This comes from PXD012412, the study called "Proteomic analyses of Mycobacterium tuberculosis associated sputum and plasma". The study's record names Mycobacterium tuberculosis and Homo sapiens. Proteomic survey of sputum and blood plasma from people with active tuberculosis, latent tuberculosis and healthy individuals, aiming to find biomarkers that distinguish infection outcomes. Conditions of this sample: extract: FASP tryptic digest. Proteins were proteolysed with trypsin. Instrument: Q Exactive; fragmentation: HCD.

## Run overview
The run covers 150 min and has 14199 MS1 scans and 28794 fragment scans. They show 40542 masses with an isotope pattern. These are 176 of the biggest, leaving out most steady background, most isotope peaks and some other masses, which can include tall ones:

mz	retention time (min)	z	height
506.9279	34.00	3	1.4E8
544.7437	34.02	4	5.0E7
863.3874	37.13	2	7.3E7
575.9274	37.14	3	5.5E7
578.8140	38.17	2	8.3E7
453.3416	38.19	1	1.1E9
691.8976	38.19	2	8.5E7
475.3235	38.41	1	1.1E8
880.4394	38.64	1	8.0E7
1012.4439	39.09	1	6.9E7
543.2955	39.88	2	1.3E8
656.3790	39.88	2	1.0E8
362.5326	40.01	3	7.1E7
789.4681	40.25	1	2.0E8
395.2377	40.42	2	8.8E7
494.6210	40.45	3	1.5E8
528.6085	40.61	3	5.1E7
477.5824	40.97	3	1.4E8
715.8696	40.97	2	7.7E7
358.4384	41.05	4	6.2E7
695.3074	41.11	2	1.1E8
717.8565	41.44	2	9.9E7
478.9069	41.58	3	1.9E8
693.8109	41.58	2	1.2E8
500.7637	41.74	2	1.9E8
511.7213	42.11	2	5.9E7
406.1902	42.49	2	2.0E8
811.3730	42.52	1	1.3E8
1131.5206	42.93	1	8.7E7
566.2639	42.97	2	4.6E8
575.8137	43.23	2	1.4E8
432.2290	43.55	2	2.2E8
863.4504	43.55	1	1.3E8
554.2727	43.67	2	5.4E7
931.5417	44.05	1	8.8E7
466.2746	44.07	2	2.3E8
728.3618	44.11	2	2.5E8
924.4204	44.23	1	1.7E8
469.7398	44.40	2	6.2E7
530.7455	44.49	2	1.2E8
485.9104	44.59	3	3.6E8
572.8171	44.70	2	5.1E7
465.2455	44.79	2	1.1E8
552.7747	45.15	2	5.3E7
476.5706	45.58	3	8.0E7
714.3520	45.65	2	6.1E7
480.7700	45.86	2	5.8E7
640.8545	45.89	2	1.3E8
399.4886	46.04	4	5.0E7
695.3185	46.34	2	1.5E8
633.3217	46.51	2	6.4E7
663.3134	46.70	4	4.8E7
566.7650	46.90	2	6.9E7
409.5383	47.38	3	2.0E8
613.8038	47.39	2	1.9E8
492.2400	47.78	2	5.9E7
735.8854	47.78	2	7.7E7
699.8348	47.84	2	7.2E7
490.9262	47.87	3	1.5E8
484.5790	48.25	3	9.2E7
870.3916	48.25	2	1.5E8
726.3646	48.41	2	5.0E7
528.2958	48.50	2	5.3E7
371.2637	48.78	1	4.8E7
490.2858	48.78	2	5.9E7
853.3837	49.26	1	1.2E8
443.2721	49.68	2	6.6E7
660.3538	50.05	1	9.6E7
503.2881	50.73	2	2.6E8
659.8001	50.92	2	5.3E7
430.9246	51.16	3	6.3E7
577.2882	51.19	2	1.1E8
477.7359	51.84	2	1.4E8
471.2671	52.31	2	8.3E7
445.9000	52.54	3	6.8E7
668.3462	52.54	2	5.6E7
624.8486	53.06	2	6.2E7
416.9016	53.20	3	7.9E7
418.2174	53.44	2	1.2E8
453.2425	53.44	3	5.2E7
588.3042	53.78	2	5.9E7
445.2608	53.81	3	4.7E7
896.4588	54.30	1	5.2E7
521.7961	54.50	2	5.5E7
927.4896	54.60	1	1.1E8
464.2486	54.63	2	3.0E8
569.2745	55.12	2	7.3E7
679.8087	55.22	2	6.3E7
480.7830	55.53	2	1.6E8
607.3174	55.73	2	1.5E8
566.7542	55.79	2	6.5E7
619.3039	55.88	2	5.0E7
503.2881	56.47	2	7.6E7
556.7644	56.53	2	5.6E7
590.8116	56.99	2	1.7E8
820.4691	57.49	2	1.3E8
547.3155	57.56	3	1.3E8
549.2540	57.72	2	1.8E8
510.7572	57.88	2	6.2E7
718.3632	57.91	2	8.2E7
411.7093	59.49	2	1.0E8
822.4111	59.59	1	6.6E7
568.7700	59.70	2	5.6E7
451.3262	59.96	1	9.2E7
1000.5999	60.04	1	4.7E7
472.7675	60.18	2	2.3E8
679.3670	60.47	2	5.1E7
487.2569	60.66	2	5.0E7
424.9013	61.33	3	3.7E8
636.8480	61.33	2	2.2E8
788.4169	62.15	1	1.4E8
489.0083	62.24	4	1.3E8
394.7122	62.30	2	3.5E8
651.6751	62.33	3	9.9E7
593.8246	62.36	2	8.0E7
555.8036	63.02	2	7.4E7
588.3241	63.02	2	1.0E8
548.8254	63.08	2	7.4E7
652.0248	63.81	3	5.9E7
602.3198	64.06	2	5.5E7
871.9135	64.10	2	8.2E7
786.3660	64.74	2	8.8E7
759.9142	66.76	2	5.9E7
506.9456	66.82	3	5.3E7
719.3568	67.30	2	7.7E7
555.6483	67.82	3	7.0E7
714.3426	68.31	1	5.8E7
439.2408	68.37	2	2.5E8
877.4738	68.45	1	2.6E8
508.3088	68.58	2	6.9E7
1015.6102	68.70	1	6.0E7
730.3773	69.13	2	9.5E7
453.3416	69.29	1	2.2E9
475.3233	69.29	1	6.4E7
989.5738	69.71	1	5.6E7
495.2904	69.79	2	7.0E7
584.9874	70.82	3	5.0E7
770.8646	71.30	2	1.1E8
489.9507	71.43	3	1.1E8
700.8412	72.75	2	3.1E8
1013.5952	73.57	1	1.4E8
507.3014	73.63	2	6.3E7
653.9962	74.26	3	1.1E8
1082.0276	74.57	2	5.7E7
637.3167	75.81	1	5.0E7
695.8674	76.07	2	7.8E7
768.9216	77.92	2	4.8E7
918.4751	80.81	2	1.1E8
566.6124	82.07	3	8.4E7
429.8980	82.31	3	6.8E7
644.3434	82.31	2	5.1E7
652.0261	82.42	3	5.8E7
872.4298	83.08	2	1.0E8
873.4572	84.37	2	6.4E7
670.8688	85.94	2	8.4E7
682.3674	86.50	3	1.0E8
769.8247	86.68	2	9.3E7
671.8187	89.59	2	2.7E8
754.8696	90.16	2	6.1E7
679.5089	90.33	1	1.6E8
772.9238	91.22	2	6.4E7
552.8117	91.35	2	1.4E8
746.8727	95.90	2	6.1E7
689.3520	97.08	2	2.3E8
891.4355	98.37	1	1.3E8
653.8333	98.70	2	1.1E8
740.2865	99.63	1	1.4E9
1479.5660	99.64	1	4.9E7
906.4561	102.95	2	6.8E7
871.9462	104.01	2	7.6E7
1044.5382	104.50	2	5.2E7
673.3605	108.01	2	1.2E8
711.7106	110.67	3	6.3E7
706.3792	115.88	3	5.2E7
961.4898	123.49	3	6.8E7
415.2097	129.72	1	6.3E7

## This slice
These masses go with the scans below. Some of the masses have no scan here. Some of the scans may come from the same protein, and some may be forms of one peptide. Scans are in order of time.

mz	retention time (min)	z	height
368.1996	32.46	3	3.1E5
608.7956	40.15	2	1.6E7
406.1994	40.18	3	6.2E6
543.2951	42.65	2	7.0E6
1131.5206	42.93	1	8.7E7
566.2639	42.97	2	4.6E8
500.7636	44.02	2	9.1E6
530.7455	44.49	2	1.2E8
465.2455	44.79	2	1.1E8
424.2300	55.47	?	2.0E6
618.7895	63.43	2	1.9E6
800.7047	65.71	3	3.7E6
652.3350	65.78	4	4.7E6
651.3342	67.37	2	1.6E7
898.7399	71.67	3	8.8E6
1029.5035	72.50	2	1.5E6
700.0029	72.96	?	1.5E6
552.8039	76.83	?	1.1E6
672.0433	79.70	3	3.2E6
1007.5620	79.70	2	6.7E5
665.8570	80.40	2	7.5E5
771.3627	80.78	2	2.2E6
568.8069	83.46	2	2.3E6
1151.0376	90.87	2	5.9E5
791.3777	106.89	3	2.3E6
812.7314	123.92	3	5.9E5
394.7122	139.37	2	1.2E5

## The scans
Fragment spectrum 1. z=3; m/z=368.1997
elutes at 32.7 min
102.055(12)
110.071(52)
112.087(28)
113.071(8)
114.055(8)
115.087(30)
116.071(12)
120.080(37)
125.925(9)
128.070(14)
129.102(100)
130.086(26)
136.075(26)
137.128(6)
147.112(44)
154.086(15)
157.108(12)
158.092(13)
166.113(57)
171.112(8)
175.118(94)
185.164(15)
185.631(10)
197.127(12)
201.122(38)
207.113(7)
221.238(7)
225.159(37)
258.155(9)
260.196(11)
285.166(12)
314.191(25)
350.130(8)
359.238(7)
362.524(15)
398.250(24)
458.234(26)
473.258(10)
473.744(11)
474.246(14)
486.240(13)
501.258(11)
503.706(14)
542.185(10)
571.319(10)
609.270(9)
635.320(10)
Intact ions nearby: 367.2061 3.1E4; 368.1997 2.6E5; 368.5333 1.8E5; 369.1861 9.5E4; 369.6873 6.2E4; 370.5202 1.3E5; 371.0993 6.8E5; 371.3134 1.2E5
Ranked matches: {"RQICVGDRR": "99%"}
Protein: Cathepsin G (CTSG, P08311)
Peak identities: 112.087 [imm R-NH3] | 157.108 [y(1)-H2O] | 158.092 [y(1)-NH3] | 166.113 [y(2)++] | 175.118 [y(1)] | 285.166 [b(2)] | 314.191 [y(2)-NH3] | 362.524 [precursor-NH3+++] | 398.250 [b(3)] | 473.744 [y(8)++] | 486.240 [y(4)-NH3] | 501.258 [b(4)]

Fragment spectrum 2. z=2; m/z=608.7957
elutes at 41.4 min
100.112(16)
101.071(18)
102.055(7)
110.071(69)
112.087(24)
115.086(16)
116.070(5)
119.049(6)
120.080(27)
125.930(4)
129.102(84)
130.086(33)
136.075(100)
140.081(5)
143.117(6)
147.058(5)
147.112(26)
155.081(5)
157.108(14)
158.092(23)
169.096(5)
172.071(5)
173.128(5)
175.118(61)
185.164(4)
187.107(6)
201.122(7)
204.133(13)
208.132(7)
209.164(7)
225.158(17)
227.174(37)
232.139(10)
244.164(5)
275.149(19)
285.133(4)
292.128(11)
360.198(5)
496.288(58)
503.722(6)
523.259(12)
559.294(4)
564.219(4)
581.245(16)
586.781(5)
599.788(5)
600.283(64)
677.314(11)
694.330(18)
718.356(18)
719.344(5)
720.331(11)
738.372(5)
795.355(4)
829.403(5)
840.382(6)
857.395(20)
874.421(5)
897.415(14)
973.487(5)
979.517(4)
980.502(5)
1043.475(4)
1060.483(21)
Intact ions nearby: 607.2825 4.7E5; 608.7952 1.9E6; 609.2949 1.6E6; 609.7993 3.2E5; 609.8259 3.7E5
Ranked matches: {"RYGTCIYQGR": "99%"}
Protein: Neutrophil defensin 3 (DEFA3, P59666) (or a close relative)
Peak identities: 101.071 [imm Q] | 112.087 [imm R-NH3] | 136.075 [imm Y] | 157.108 [y(1)-H2O] | 158.092 [y(1)-NH3] | 175.118 [y(1)] | 232.139 [y(2)] | 360.198 [y(3)] | 523.259 [y(4)] | 564.219 [b(5)-NH3] | 581.245 [b(5)] | 599.788 [precursor-H2O++] | 600.283 [precursor-NH3++] | 694.330 [b(6)] | 829.403 [a(7)] | 857.395 [b(7)] | 897.415 [y(8)] | 1060.483 [y(9)]

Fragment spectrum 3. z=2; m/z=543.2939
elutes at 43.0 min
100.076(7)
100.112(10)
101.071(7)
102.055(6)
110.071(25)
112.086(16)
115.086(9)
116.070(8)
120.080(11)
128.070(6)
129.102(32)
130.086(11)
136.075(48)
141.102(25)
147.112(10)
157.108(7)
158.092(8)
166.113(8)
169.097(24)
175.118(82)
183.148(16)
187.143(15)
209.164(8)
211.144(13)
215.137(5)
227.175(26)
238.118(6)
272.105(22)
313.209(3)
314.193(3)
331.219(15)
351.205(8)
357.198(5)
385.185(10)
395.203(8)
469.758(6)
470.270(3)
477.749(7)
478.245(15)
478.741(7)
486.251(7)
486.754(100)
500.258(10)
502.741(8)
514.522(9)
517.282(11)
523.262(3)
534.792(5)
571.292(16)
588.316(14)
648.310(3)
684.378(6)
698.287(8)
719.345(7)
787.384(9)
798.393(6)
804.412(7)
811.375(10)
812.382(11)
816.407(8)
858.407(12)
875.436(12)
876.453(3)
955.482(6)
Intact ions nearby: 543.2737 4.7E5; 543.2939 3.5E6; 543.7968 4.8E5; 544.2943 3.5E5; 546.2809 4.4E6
Ranked matches: {"IPACIAGERR": "99%"}
Protein: Neutrophil defensin 3 (DEFA3, P59666) (or a close relative)
Peak identities: 102.055 [imm E] | 112.086 [imm R-NH3] | 141.102 [internal PA-CO] | 157.108 [y(1)-H2O] | 158.092 [y(1)-NH3] | 169.097 [internal PA] | 175.118 [y(1)] | 183.148 [a(2)] | 211.144 [b(2)] | 272.105 [internal PAC] | 313.209 [y(2)-H2O] | 314.193 [y(2)-NH3] | 331.219 [y(2)] | 351.205 [y(6)++] | 385.185 [b(4)] | 477.749 [y(9)-H2O++] | 478.245 [y(9)-NH3++] | 486.754 [y(9)++] | 500.258 [y(4)-NH3] | 517.282 [y(4)] | 571.292 [y(5)-NH3] | 588.316 [y(5)] | 684.378 [y(6)-NH3] | 787.384 [y(7)-NH3] | 804.412 [y(7)] | 955.482 [y(9)-NH3]

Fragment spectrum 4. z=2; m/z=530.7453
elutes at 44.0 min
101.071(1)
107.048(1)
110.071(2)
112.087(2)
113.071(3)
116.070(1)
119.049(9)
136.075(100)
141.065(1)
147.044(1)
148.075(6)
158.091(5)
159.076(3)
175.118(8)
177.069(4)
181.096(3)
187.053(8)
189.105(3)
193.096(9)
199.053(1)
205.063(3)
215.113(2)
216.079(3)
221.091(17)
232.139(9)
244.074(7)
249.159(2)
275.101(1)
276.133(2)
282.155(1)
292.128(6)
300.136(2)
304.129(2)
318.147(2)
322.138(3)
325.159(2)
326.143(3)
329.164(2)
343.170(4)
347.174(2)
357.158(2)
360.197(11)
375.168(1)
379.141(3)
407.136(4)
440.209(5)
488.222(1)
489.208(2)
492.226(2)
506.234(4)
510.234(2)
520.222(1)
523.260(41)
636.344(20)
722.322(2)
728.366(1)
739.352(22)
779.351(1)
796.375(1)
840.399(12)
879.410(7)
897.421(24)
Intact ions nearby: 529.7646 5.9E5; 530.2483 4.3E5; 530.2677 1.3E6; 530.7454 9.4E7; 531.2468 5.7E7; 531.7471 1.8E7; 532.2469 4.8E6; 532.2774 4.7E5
Against scan 2, the neutral mass is about 156.10 Da lighter. Shared peaks include scan 2's y(1), y(2), y(3), y(4) and y(8).
Ranked matches: {"YGTCIYQGR": "99%"}
Protein: Neutrophil defensin 3 (DEFA3, P59666) (or a close relative)
Peak identities: 101.071 [imm Q] | 112.087 [imm R-NH3] | 136.075 [imm Y] | 141.065 [internal GT-H2O] | 158.091 [y(1)-NH3] | 159.076 [internal GT] | 175.118 [y(1)] | 177.069 [internal TC-CO] | 187.053 [internal TC-H2O] | 193.096 [a(2)] | 205.063 [internal TC] | 215.113 [y(2)-NH3] | 221.091 [b(2)] | 232.139 [y(2)] | 292.128 [internal YQ] | 300.136 [internal TCI-H2O] | 304.129 [b(3)-H2O] | 318.147 [internal TCI] | 322.138 [b(3)] | 343.170 [y(3)-NH3] | 360.197 [y(3)] | 375.168 [internal GTCI] | 407.136 [b(4)-H2O] | 440.209 [y(8)-H2O++] | 506.234 [y(4)-NH3] | 520.222 [b(5)-H2O] | 523.260 [y(4)] | 636.344 [y(5)] | 722.322 [y(6)-NH3] | 739.352 [y(6)] | 840.399 [y(7)] | 879.410 [y(8)-H2O] | 897.421 [y(8)]

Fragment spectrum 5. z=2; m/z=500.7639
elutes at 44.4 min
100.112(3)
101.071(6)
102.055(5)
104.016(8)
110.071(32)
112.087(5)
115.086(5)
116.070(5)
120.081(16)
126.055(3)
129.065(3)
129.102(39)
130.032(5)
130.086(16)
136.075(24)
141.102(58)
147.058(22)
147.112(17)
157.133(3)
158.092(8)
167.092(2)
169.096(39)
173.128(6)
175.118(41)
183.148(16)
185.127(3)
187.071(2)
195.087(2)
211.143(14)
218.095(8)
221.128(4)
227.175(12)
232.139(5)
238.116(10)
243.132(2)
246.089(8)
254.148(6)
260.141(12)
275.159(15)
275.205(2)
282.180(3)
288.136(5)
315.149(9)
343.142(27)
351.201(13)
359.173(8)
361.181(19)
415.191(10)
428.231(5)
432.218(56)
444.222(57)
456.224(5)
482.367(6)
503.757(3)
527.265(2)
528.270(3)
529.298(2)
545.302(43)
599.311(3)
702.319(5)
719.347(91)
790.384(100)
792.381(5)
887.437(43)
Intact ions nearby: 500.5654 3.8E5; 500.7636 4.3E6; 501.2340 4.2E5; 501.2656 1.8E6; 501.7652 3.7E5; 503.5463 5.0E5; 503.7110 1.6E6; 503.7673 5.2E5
Compared with scan 3, the neutral mass is about 85.06 Da lighter. Recurring here: scan 3's b(2) and y(1). Moved by the same mass, divided by the ion's charge: scan 3's y(4) to 432.218, y(7) to 719.347 (y(6) here), y(9)++ to 444.222 (y(8)++ here).
Ranked matches: {"IPAC[Propionamide]IAGER": "90%"}
Protein: Neutrophil defensin 3 (DEFA3, P59666) (or a close relative)
Peak identities: 101.071 [internal AG-CO] | 102.055 [imm E] | 112.087 [imm R-NH3] | 129.065 [internal AG] | 141.102 [internal PA-CO] | 157.133 [internal IA-CO] | 158.092 [y(1)-NH3] | 169.096 [internal PA] | 175.118 [y(1)] | 183.148 [a(2)] | 185.127 [internal IA] | 187.071 [internal GE] | 211.143 [b(2)] | 218.095 [internal AC[Propionamide]-CO] | 246.089 [internal AC[Propionamide]] | 260.141 [internal C[Propionamide]I-CO] | 282.180 [b(3)] | 288.136 [internal C[Propionamide]I] | 343.142 [internal PAC[Propionamide]] | 359.173 [internal AC[Propionamide]I] | 361.181 [y(3)] | 415.191 [y(4)-NH3] | 428.231 [a(4)] | 432.218 [y(4)] | 444.222 [y(8)++] | 456.224 [b(4)] | 527.265 [internal PAC[Propionamide]IA] | 528.270 [y(5)-NH3] | 545.302 [y(5)] | 702.319 [y(6)-NH3] | 719.347 [y(6)] | 790.384 [y(7)] | 887.437 [y(8)]

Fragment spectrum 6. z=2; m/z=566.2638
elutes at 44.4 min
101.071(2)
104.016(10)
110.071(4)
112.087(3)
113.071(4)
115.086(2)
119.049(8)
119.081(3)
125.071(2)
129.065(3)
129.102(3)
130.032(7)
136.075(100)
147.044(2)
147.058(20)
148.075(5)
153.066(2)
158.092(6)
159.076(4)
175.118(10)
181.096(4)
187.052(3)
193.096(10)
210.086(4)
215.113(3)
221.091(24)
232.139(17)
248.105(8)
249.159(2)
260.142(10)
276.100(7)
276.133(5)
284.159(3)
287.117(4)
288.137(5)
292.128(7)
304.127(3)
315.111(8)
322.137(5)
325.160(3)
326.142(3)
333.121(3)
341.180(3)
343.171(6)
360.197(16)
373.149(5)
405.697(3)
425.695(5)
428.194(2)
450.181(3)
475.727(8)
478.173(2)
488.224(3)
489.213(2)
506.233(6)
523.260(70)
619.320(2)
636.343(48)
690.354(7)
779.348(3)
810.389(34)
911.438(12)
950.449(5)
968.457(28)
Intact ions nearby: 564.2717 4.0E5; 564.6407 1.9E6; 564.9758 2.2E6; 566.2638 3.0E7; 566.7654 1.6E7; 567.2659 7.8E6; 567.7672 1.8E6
Against scan 4, this peptide measures about 71.04 Da heavier. Shared peaks include scan 4's b(2), b(3), y(1), y(2), y(3), y(4) and y(5). Shifted by that mass: that scan's y(6) to 810.389, y(7) to 911.438, y(8) to 968.457.
Ranked matches: {"YGTC[Propionamide]IYQGR": "90%"}
Protein: Neutrophil defensin 3 (DEFA3, P59666) (or a close relative)
Peak identities: 101.071 [imm Q] | 112.087 [imm R-NH3] | 136.075 [imm Y] | 158.092 [y(1)-NH3] | 159.076 [internal GT] | 175.118 [y(1)] | 193.096 [a(2)] | 215.113 [y(2)-NH3] | 221.091 [b(2)] | 232.139 [y(2)] | 248.105 [internal TC[Propionamide]-CO] | 260.142 [internal C[Propionamide]I-CO] | 276.100 [internal TC[Propionamide]] | 288.137 [internal C[Propionamide]I] | 292.128 [internal YQ] | 304.127 [b(3)-H2O] | 315.111 [internal GTC[Propionamide]-H2O] | 322.137 [b(3)] | 333.121 [internal GTC[Propionamide]] | 343.171 [y(3)-NH3] | 360.197 [y(3)] | 405.697 [y(6)++] | 475.727 [y(8)-H2O++] | 478.173 [b(4)-H2O] | 506.233 [y(4)-NH3] | 523.260 [y(4)] | 619.320 [y(5)-NH3] | 636.343 [y(5)] | 810.389 [y(6)] | 911.438 [y(7)] | 950.449 [y(8)-H2O] | 968.457 [y(8)]

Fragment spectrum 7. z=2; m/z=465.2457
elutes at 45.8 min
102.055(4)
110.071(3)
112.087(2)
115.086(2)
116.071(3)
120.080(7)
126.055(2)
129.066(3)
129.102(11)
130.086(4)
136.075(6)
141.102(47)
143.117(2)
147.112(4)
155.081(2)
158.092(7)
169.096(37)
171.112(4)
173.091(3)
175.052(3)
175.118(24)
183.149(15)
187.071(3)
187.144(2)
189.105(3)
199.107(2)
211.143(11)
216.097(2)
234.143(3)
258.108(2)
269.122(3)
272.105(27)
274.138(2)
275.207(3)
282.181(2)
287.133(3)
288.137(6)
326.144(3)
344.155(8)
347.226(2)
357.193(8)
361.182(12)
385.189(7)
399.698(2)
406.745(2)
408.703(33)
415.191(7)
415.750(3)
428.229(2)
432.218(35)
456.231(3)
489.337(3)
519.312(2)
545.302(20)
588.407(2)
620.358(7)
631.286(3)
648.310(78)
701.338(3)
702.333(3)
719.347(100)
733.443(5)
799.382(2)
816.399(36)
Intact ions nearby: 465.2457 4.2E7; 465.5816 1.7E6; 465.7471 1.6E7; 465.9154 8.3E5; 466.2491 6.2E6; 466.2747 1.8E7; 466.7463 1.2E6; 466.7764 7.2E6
Relative to scan 5, the neutral mass is about 71.04 Da lighter. Shared peaks include scan 5's b(2), b(3), y(1), y(3), y(4) and y(5). Shifted by that mass, divided by the ion's charge: that scan's b(4) to 385.189, y(6) to 648.310, y(7) to 719.347, y(8) to 816.399, y(8)++ to 408.703.
Ranked matches: {"IPACIAGER": "99%"}
Protein: Neutrophil defensin 3 (DEFA3, P59666) (or a close relative)
Peak identities: 102.055 [imm E] | 112.087 [imm R-NH3] | 129.066 [internal AG] | 141.102 [internal PA-CO] | 158.092 [y(1)-NH3] | 169.096 [internal PA] | 175.052 [internal AC] | 175.118 [y(1)] | 183.149 [a(2)] | 187.071 [internal GE] | 211.143 [b(2)] | 258.108 [internal AGE] | 272.105 [internal PAC] | 282.181 [b(3)] | 287.133 [y(2)-NH3] | 288.137 [internal ACI] | 344.155 [y(3)-NH3] | 357.193 [a(4)] | 361.182 [y(3)] | 385.189 [b(4)] | 399.698 [y(8)-H2O++] | 408.703 [y(8)++] | 415.191 [y(4)-NH3] | 432.218 [y(4)] | 545.302 [y(5)] | 631.286 [y(6)-NH3] | 648.310 [y(6)] | 701.338 [y(7)-H2O] | 719.347 [y(7)] | 816.399 [y(8)]

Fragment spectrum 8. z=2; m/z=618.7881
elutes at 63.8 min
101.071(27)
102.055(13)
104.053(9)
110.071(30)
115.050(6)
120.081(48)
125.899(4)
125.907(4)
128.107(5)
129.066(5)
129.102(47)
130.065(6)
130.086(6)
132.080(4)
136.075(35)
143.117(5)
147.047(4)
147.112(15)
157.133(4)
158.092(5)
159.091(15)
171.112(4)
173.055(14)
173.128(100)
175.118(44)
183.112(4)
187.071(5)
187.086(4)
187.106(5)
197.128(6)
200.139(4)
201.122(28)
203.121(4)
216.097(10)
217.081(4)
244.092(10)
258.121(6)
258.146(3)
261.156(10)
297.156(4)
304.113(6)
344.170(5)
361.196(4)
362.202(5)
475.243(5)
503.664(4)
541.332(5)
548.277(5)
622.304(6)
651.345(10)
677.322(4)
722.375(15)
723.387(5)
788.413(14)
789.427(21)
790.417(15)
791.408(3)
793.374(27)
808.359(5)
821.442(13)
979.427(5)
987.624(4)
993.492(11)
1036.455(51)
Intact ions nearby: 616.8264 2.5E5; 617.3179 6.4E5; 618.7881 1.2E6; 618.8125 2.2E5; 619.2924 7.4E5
Ranked matches: {"SLGGEGNFNWR": "99%"}
Protein: Dysferlin (DYSF, O75923)
Peak identities: 102.055 [imm E] | 115.050 [internal GG] | 120.081 [imm F] | 143.117 [internal LG-CO] | 158.092 [y(1)-NH3] | 159.091 [imm W] | 171.112 [internal LG] | 173.128 [a(2)] | 175.118 [y(1)] | 183.112 [b(2)-H2O] | 187.071 [internal GE] | 201.122 [b(2)] | 244.092 [internal GGE] | 258.146 [b(3)] | 297.156 [b(4)-H2O] | 344.170 [y(2)-NH3] | 361.196 [y(2)] | 475.243 [y(3)] | 622.304 [y(4)] | 793.374 [y(6)] | 979.427 [y(8)] | 1036.455 [y(9)]

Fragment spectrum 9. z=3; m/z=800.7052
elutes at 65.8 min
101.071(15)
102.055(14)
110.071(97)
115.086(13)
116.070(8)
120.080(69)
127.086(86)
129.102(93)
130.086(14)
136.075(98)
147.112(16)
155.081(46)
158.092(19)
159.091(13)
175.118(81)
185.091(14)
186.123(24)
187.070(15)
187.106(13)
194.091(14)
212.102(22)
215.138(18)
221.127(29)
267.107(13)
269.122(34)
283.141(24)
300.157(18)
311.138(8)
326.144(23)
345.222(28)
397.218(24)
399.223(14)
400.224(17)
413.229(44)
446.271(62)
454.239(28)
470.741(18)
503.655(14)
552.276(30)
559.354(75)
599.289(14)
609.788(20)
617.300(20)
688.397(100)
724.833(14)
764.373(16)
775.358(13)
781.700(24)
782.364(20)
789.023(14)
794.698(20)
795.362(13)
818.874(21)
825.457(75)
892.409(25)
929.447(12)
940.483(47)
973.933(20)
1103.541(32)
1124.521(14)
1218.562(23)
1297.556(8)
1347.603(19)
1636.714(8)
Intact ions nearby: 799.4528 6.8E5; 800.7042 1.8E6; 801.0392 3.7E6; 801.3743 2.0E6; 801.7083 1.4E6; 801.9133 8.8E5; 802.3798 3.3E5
Ranked matches: {"GPGGGKYFSTTEDYDHEITGLR": "99%"}
Protein: Pancreatic adenocarcinoma up-regulated factor (ZG16B, Q96DA0)
Peak identities: 102.055 [imm E] | 110.071 [imm H] | 120.080 [imm F] | 127.086 [a(2)] | 136.075 [imm Y] | 155.081 [b(2)] | 158.092 [y(1)-NH3] | 175.118 [y(1)] | 186.123 [internal GK] | 194.091 [b(3)-H2O] | 212.102 [b(3)] | 215.138 [internal IT] | 267.107 [internal HE] | 269.122 [b(4)] | 283.141 [internal YF-CO] | 311.138 [internal YF] | 326.144 [b(5)] | 345.222 [y(3)] | 397.218 [internal PGGGK] | 413.229 [y(7)++] | 446.271 [y(4)] | 454.239 [b(6)] | 470.741 [y(8)++] | 552.276 [y(9)++] | 559.354 [y(5)] | 599.289 [b(7)-H2O] | 609.788 [y(10)++] | 617.300 [b(7)] | 688.397 [y(6)] | 724.833 [y(12)++] | 764.373 [b(8)] | 775.358 [y(13)++] | 781.700 [y(21)+++] | 794.698 [precursor-H2O+++] | 818.874 [y(14)++] | 825.457 [y(7)] | 892.409 [y(15)++] | 940.483 [y(8)] | 973.933 [y(16)++] | 1103.541 [y(9)] | 1218.562 [y(10)] | 1297.556 [b(13)] | 1347.603 [y(11)] | 1636.714 [y(14)]

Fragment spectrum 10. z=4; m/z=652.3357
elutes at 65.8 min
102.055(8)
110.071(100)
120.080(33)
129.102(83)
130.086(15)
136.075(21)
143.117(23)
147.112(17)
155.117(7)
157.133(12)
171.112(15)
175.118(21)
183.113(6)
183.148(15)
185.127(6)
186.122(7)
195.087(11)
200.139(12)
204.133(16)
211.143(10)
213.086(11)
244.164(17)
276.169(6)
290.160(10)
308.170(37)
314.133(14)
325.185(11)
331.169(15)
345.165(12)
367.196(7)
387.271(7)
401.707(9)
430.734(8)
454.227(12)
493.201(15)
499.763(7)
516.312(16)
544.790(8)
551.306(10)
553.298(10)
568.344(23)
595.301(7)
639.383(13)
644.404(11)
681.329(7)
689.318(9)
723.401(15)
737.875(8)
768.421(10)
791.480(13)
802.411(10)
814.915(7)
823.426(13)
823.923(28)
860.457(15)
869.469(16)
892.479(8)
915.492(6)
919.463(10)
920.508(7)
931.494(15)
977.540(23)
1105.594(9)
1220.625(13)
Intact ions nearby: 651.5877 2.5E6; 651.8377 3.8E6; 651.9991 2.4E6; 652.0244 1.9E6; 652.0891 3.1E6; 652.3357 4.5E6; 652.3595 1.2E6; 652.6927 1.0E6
Ranked matches: {"KAAFKGDSGGPLLCNNVAHGIVSYGK isolated at M+3": "55%", "KAAFKGDSGGPLLCN[Deamidated]NVAHGIVSYGK isolated at M+2": "20%", "KAAFKGDSGGPLLCNN[Deamidated]VAHGIVSYGK isolated at M+2": "15%"}
Protein: Cathepsin G (CTSG, P08311)
Peak identities (first sequence): 110.071 [imm H] | 120.080 [imm F] | 129.102 [y(1)-H2O] | 130.086 [y(1)-NH3] | 136.075 [imm Y] | 147.112 [y(1)] | 183.113 [b(2)-NH3] | 186.122 [y(2)-H2O] | 200.139 [b(2)] | 204.133 [y(2)] | 308.170 [internal VAH] | 325.185 [internal GGPL] | 367.196 [y(3)] | 430.734 [y(8)++] | 454.227 [y(4)] | 553.298 [y(5)] | 681.329 [y(13)++] | 723.401 [y(7)] | 737.875 [y(14)++] | 860.457 [y(8)] | 919.463 [b(10)] | 931.494 [y(9)]

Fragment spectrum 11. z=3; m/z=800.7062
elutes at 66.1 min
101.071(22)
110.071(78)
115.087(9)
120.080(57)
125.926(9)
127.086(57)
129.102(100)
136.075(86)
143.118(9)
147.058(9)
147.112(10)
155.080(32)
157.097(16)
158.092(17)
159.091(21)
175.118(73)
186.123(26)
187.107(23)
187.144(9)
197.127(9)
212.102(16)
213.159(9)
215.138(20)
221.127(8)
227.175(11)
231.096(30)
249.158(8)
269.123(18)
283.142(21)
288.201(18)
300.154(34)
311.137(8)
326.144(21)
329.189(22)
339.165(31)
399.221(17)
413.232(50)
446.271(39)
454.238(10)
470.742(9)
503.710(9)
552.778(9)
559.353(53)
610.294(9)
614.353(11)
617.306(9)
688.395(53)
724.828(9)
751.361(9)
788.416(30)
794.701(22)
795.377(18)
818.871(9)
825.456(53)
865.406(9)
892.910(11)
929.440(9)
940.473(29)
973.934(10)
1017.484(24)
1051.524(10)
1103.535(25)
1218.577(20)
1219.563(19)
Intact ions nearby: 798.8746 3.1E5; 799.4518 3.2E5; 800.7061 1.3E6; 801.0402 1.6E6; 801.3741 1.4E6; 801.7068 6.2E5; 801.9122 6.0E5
Same precursor as scan 9 and at about the same time. The peaks in common include scan 9's y(7)++, y(8), y(8)++, y(9), y(10), y(12)++, y(14)++ and y(16)++.
Ranked matches: {"GPGGGKYFSTTEDYDHEITGLR": "99%"}
Protein: Pancreatic adenocarcinoma up-regulated factor (ZG16B, Q96DA0)
Peak identities: 110.071 [imm H] | 120.080 [imm F] | 127.086 [a(2)] | 136.075 [imm Y] | 155.080 [b(2)] | 158.092 [y(1)-NH3] | 175.118 [y(1)] | 186.123 [internal GK] | 187.144 [internal IT-CO] | 197.127 [internal IT-H2O] | 212.102 [b(3)] | 215.138 [internal IT] | 231.096 [internal TE] | 269.123 [b(4)] | 283.142 [internal YF-CO] | 288.201 [y(2)] | 300.154 [b(7)-H2O++] | 311.137 [internal YF] | 326.144 [b(5)] | 413.232 [y(7)++] | 446.271 [y(4)] | 454.238 [b(6)] | 470.742 [y(8)++] | 559.353 [y(5)] | 617.306 [b(7)] | 688.395 [y(6)] | 724.828 [y(12)++] | 794.701 [precursor-H2O+++] | 818.871 [y(14)++] | 825.456 [y(7)] | 940.473 [y(8)] | 973.934 [y(16)++] | 1103.535 [y(9)] | 1218.577 [y(10)]

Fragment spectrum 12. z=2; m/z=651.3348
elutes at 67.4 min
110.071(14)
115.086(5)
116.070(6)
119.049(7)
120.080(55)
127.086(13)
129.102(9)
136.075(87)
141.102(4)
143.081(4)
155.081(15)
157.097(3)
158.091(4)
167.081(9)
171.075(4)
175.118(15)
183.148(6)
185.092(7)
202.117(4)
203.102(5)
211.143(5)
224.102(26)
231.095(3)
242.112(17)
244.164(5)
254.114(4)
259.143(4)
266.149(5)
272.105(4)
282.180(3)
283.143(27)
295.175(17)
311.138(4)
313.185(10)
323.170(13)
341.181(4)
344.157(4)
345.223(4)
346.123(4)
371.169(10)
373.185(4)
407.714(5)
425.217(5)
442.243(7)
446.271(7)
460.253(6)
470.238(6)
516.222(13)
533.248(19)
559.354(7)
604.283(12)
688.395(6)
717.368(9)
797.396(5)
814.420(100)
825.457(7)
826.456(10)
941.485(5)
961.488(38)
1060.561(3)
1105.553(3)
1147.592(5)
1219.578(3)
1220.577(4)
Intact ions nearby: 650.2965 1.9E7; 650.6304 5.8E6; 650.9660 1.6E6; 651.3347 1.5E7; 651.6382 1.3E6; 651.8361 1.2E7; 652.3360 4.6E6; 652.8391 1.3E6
Ranked matches: {"GPSVFPLAPC[Propionamide]SR": "70%"}
Protein: Immunoglobulin heavy constant gamma 2 (IGHG2, P01859) (or a close relative), if the peptide is right
Peak identities: 120.080 [imm F] | 127.086 [a(2)] | 155.081 [b(2)] | 157.097 [internal PS-CO] | 158.091 [y(1)-NH3] | 167.081 [internal PS-H2O] | 175.118 [y(1)] | 183.148 [internal PL-CO] | 185.092 [internal PS] | 211.143 [internal PL] | 224.102 [b(3)-H2O] | 242.112 [b(3)] | 272.105 [internal PC[Propionamide]] | 282.180 [internal PLA] | 313.185 [a(4)] | 323.170 [b(4)-H2O] | 341.181 [b(4)] | 407.714 [y(7)++] | 470.238 [b(5)-H2O] | 516.222 [y(4)-NH3] | 533.248 [y(4)] | 604.283 [y(5)] | 717.368 [y(6)] | 797.396 [y(7)-NH3] | 814.420 [y(7)] | 961.488 [y(8)] | 1060.561 [y(9)] | 1147.592 [y(10)]

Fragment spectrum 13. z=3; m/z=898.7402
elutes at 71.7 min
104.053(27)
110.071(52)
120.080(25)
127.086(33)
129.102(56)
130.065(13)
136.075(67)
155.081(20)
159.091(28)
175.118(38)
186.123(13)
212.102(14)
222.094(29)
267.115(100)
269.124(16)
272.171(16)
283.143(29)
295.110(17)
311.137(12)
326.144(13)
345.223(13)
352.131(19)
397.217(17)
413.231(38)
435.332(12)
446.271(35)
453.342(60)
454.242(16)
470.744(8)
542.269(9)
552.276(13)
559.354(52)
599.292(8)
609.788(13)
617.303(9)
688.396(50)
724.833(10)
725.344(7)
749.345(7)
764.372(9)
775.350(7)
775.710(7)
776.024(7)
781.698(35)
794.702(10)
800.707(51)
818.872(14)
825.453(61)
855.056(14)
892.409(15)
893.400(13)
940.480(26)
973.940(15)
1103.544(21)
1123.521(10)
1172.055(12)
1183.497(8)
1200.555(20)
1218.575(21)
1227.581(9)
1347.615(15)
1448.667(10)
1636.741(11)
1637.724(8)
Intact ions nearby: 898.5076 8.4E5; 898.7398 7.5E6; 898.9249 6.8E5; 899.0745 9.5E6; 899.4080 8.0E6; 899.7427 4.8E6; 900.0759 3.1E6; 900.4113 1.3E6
Compared with scan 11, the neutral mass is about 294.10 Da heavier. Shared peaks include scan 11's y(7)++, y(8), y(8)++, y(9), y(10), y(12)++, y(14)++ and y(16)++.
Ranked matches: {"MYGPGGGKYFSTTEDYDHEITGLR": "99%"}
Protein: Pancreatic adenocarcinoma up-regulated factor (ZG16B, Q96DA0)
Peak identities: 104.053 [imm M] | 110.071 [imm H] | 120.080 [imm F] | 127.086 [internal GP-CO] | 136.075 [imm Y] | 155.081 [internal GP] | 175.118 [y(1)] | 186.123 [internal GK] | 212.102 [internal GPG] | 267.115 [a(2)] | 269.124 [internal GPGG] | 283.143 [internal YF-CO] | 295.110 [b(2)] | 311.137 [internal YF] | 345.223 [y(3)] | 352.131 [b(3)] | 397.217 [internal PGGGK] | 413.231 [y(7)++] | 446.271 [y(4)] | 470.744 [y(8)++] | 552.276 [y(9)++] | 559.354 [y(5)] | 609.788 [y(10)++] | 688.396 [y(6)] | 724.833 [y(12)++] | 775.350 [y(13)++] | 781.698 [y(21)+++] | 800.707 [y(22)+++] | 818.872 [y(14)++] | 825.453 [y(7)] | 855.056 [y(23)+++] | 892.409 [y(15)++] | 893.400 [b(9)-H2O] | 940.480 [y(8)] | 973.940 [y(16)++] | 1103.544 [y(9)] | 1123.521 [y(20)++] | 1200.555 [y(22)++] | 1218.575 [y(10)] | 1448.667 [y(12)] | 1636.741 [y(14)]

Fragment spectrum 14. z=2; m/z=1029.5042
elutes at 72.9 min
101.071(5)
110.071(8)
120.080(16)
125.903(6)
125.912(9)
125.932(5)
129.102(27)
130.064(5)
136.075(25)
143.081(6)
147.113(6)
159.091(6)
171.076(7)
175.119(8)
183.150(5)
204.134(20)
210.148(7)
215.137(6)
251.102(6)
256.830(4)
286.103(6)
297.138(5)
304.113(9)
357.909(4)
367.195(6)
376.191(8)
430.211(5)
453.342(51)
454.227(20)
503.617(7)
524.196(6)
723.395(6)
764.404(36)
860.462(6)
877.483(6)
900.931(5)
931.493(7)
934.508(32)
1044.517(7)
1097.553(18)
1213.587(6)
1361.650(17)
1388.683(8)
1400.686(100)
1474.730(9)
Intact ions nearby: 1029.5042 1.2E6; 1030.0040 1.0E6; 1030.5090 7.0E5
Ranked matches: {"GDSGGPLLCNNVAHGIVSYGK": "90%"}
Protein: Cathepsin G (CTSG, P08311)
Peak identities: 110.071 [imm H] | 129.102 [y(1)-H2O] | 136.075 [imm Y] | 147.113 [y(1)] | 204.134 [y(2)] | 367.195 [y(3)] | 454.227 [y(4)] | 723.395 [y(7)] | 860.462 [y(8)] | 931.493 [y(9)] | 1361.650 [y(13)] | 1474.730 [y(14)]

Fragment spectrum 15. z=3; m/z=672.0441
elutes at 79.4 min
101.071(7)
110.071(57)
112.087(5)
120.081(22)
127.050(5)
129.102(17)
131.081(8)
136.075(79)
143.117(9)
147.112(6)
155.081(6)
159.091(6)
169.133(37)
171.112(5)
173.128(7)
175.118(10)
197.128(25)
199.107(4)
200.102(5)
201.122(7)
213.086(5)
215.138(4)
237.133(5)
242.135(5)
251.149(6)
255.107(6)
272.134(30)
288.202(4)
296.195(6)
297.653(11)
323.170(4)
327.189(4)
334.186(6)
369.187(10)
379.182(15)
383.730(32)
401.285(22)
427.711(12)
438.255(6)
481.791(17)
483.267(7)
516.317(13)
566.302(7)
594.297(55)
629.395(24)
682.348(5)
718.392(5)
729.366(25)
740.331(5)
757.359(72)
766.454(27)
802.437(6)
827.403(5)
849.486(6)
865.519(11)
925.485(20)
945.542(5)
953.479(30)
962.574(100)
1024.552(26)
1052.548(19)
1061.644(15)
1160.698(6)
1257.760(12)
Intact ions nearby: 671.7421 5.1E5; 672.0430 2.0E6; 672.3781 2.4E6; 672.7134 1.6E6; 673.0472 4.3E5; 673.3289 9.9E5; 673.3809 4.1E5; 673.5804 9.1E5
Ranked matches: {"RDPPQYPVVPVHLDRII": "99%"}
Protein: Non-secretory ribonuclease (RNASE2, P10153)
Peak identities: 101.071 [imm Q] | 110.071 [imm H] | 112.087 [imm R-NH3] | 136.075 [imm Y] | 169.133 [internal PV-CO] | 197.128 [internal PV] | 213.086 [internal DP] | 237.133 [internal VH] | 251.149 [internal HL] | 255.107 [b(2)-NH3] | 272.134 [b(2)] | 296.195 [internal PVV] | 297.653 [b(5)++] | 323.170 [internal PPQ] | 334.186 [internal PVH] | 369.187 [b(3)] | 379.182 [b(6)++] | 383.730 [y(6)++] | 401.285 [y(3)] | 427.711 [b(7)++] | 481.791 [y(8)++] | 516.317 [y(4)] | 566.302 [b(10)-H2O++] | 594.297 [b(5)] | 629.395 [y(5)] | 718.392 [internal PVHLDR] | 729.366 [a(6)] | 740.331 [b(6)-NH3] | 757.359 [b(6)] | 766.454 [y(6)] | 865.519 [y(7)] | 925.485 [a(8)] | 945.542 [y(8)-NH3] | 953.479 [b(8)] | 962.574 [y(8)] | 1024.552 [a(9)] | 1052.548 [b(9)] | 1061.644 [y(9)] | 1257.760 [y(11)]

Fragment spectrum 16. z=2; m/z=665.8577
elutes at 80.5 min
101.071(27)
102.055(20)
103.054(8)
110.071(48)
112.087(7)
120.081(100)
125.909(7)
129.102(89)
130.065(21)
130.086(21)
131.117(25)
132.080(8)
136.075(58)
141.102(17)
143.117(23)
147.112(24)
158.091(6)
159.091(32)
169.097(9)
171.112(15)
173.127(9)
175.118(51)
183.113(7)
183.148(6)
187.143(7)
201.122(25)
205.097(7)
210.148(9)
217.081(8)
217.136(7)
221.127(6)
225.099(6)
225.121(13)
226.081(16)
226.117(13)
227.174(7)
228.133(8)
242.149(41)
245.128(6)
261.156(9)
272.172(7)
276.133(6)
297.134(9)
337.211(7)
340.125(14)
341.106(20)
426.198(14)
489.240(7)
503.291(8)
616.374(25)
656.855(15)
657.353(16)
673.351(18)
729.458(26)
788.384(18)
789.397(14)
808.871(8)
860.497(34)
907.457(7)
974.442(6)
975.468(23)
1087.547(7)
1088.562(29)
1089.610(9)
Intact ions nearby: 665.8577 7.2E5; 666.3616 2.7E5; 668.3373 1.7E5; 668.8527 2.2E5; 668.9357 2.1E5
Ranked matches: {"QNDIMLLQLSR": "99%"}
Protein: Cathepsin G (CTSG, P08311)
Peak identities: 101.071 [a(1)] | 112.087 [imm R-NH3] | 158.091 [y(1)-NH3] | 175.118 [y(1)] | 225.099 [b(2)-H2O] | 226.081 [b(2)-NH3] | 340.125 [b(3)-H2O] | 341.106 [b(3)-NH3] | 503.291 [y(4)] | 616.374 [y(5)] | 656.855 [precursor-H2O++] | 657.353 [precursor-H2O++ isotope] | 729.458 [y(6)] | 860.497 [y(7)]

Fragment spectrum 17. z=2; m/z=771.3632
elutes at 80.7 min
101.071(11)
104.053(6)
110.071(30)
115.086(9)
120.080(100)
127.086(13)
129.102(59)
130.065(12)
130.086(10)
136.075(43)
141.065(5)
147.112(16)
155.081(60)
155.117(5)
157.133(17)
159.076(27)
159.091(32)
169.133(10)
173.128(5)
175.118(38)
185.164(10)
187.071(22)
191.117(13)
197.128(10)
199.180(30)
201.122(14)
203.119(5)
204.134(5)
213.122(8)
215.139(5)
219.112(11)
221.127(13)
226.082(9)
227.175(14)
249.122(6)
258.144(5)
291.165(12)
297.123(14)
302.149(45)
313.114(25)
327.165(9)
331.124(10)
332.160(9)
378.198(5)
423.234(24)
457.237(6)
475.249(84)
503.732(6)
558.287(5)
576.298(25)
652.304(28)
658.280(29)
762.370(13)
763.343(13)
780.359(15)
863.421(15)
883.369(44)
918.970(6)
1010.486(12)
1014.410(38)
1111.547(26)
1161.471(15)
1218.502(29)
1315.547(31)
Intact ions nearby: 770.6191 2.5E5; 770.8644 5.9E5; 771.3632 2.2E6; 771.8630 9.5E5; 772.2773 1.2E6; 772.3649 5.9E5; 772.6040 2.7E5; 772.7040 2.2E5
Ranked matches: {"IIPGFMCQGGDFTR": "99%"}
Protein: Peptidyl-prolyl cis-trans isomerase A (PPIA, P62937) (or a close relative)
Peak identities: 101.071 [imm Q] | 104.053 [imm M] | 120.080 [imm F] | 175.118 [y(1)] | 199.180 [a(2)] | 227.175 [b(2)] | 302.149 [internal PGF] | 423.234 [y(3)] | 652.304 [y(6)] | 658.280 [y(12)++] | 762.370 [b(7)] | 780.359 [y(7)] | 883.369 [y(8)] | 1014.410 [y(9)] | 1161.471 [y(10)] | 1218.502 [y(11)] | 1315.547 [y(12)]

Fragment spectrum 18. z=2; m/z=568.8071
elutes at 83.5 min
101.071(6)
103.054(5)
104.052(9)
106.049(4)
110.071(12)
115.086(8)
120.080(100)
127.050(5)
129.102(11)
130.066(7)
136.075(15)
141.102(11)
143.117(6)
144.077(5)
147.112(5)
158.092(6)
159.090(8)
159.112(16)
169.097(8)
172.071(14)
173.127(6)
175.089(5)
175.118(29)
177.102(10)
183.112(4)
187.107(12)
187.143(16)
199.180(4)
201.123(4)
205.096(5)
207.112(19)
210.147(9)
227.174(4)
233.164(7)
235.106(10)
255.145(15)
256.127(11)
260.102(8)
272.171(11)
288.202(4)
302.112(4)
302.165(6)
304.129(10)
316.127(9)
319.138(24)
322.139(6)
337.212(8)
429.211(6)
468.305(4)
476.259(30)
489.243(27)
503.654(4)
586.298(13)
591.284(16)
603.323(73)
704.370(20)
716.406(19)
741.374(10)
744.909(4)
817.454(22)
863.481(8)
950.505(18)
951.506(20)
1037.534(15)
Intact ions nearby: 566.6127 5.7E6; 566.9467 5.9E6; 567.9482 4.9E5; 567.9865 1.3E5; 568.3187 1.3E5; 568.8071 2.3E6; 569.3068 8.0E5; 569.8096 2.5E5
Ranked matches: {"VSSFLPW[Dioxidation]IR": "90%"}
Protein: Cathepsin G (CTSG, P08311)
Peak identities: 120.080 [imm F] | 158.092 [y(1)-NH3] | 159.090 [imm W] | 159.112 [a(2)] | 169.097 [b(2)-H2O] | 175.118 [y(1)] | 187.107 [b(2)] | 207.112 [internal SF-CO] | 235.106 [internal SF] | 256.127 [b(3)-H2O] | 288.202 [y(2)] | 302.165 [y(4)++] | 304.129 [internal SSF-H2O] | 316.127 [internal PW[Dioxidation]] | 322.139 [internal SSF] | 429.211 [internal LPW[Dioxidation]] | 489.243 [y(3)-NH3] | 586.298 [y(4)-NH3] | 603.323 [y(4)] | 716.406 [y(5)] | 863.481 [y(6)] | 950.505 [y(7)] | 951.506 [y(7) isotope] | 1037.534 [y(8)]

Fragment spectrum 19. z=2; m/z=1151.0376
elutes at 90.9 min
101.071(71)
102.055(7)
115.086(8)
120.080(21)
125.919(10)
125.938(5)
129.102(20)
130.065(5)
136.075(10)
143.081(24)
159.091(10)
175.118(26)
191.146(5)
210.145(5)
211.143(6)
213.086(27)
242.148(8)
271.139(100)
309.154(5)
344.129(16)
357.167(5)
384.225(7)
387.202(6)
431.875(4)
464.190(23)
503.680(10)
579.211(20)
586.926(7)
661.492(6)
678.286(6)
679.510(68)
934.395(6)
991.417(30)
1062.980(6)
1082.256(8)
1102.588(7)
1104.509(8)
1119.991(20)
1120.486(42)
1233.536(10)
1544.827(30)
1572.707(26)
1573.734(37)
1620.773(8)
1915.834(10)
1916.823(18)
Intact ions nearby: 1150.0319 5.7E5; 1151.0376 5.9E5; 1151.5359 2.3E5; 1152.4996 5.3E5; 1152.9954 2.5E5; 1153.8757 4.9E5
Ranked matches: no peptide assigned

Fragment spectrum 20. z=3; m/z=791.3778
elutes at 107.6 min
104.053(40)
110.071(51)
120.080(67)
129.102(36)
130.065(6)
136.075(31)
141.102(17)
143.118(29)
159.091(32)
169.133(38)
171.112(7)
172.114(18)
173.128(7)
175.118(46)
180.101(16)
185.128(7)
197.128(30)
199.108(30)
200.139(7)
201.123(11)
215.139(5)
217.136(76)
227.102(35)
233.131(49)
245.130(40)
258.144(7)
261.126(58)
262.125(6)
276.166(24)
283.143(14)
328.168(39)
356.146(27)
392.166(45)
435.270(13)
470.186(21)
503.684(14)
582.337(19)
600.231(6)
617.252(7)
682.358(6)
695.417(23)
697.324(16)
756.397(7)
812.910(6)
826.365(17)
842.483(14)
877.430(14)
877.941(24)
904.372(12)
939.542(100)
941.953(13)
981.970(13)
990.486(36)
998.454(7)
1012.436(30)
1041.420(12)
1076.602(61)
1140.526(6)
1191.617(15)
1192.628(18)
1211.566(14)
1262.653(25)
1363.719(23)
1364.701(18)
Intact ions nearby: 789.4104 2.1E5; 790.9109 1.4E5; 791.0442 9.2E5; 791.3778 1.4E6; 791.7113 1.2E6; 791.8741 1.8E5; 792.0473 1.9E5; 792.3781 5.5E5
Ranked matches: {"CSRMEPRFCADHPFLFFIR": "99%"}
Protein: Serpin B8 (SERPINB8, P50452)
Peak identities: 104.053 [imm M] | 110.071 [imm H] | 120.080 [imm F] | 175.118 [y(1)] | 435.270 [y(3)] | 582.337 [y(4)] | 695.417 [y(5)] | 842.483 [y(6)] | 939.542 [y(7)] | 1076.602 [y(8)] | 1191.617 [y(9)] | 1192.628 [y(9) isotope] | 1262.653 [y(10)]

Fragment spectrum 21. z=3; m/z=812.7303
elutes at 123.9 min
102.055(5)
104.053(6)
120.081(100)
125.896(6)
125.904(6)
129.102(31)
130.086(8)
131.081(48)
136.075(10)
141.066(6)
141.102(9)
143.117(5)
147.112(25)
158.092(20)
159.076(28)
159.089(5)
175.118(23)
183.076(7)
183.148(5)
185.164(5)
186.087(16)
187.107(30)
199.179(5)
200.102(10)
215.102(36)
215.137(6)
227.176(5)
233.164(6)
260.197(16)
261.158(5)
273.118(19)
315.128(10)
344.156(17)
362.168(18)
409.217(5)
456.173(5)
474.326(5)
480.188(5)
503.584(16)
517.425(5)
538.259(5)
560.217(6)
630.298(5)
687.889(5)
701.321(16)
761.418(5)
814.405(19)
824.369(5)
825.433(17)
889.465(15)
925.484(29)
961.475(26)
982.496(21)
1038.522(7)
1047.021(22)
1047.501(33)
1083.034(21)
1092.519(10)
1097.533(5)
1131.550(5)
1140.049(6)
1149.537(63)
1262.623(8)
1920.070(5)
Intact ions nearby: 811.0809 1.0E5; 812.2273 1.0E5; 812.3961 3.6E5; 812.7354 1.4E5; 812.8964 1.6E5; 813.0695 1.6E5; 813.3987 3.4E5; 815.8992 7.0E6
Ranked matches: {"SANAEDAQEFSDVERAIETLIK": "90%"}
Protein: Protein S100-A14 (S100A14, Q9HCY8)
Peak identities: 102.055 [imm E] | 120.081 [imm F] | 129.102 [y(1)-H2O] | 130.086 [y(1)-NH3] | 131.081 [a(2)] | 141.066 [b(2)-H2O] | 147.112 [y(1)] | 159.076 [b(2)] | 260.197 [y(2)] | 273.118 [b(3)] | 315.128 [internal NAE] | 344.156 [b(4)] | 456.173 [b(5)-NH3] | 474.326 [y(4)] | 825.433 [y(14)++] | 889.465 [y(15)++] | 982.496 [y(17)++] | 1047.021 [y(18)++]

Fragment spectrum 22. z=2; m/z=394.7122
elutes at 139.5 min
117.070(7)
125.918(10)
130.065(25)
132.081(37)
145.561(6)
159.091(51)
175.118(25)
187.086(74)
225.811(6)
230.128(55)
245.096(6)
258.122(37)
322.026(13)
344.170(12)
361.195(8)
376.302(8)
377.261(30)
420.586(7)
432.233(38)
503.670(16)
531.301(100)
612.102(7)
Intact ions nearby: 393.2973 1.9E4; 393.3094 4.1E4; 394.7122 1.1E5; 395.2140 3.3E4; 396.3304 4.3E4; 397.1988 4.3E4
Ranked matches: {"M[Oxidation]PVGGRR": "50%"}
Protein: Uncharacterized protein (ERS007739_02949, A0A916LCY6, Mycobacterium tuberculosis), if the peptide is right
Peak identities: 175.118 [y(1)] | 245.096 [b(2)] | 344.170 [b(3)]

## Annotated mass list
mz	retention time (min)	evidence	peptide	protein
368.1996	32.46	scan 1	RQICVGDRR	CTSG
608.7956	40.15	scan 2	RYGTCIYQGR	DEFA3 (or a close relative)
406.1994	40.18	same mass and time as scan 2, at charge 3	RYGTCIYQGR	DEFA3 (or a close relative)
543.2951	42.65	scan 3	IPACIAGERR	DEFA3 (or a close relative)
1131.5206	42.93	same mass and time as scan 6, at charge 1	YGTC[Propionamide]IYQGR	DEFA3 (or a close relative)
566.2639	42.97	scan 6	YGTC[Propionamide]IYQGR	DEFA3 (or a close relative)
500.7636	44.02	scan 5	IPAC[Propionamide]IAGER	DEFA3 (or a close relative)
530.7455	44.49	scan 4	YGTCIYQGR	DEFA3 (or a close relative)
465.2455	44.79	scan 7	IPACIAGER	DEFA3 (or a close relative)
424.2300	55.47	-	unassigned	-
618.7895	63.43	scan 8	SLGGEGNFNWR	DYSF
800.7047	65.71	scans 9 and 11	GPGGGKYFSTTEDYDHEITGLR	ZG16B
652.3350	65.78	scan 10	KAAFKGDSGGPLLCNNVAHGIVSYGK isolated at M+3 (uncertain)	CTSG
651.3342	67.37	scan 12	GPSVFPLAPC[Propionamide]SR (uncertain)	IGHG2 (or a close relative), if the peptide is right
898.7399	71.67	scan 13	MYGPGGGKYFSTTEDYDHEITGLR	ZG16B
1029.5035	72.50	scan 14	GDSGGPLLCNNVAHGIVSYGK	CTSG
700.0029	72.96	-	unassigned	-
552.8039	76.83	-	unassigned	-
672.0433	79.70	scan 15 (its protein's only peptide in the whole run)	RDPPQYPVVPVHLDRII	RNASE2 (rests on one peptide)
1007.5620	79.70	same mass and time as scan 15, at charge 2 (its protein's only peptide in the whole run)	RDPPQYPVVPVHLDRII	RNASE2 (rests on one peptide)
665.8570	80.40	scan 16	QNDIMLLQLSR	CTSG
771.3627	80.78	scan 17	IIPGFMCQGGDFTR	PPIA (or a close relative)
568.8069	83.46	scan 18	VSSFLPW[Dioxidation]IR	CTSG
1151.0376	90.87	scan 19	unassigned	-
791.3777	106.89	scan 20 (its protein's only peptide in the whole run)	CSRMEPRFCADHPFLFFIR	SERPINB8 (rests on one peptide)
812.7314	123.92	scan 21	SANAEDAQEFSDVERAIETLIK	S100A14
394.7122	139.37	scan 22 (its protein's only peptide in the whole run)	M[Oxidation]PVGGRR (uncertain)	Uncharacterized protein (A0A916LCY6), if the peptide is right (rests on one peptide)

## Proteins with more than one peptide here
- Scans 1, 10, 14, 16 and 18: 5 peptides of Cathepsin G (CTSG, P08311). These scans cover residues 106-116, 183-191, 194-219 and 231-239 of its 255 residues.
- Scans 2, 3, 4, 5, 6 and 7: 4 peptides of Neutrophil defensin 3 (DEFA3, P59666). These scans cover residues 70-88 of its 94 residues. Each could also come from a close relative.
- Scans 9, 11 and 13: 2 peptides of Pancreatic adenocarcinoma up-regulated factor (ZG16B, Q96DA0). These scans cover residues 19-42 of its 172 residues.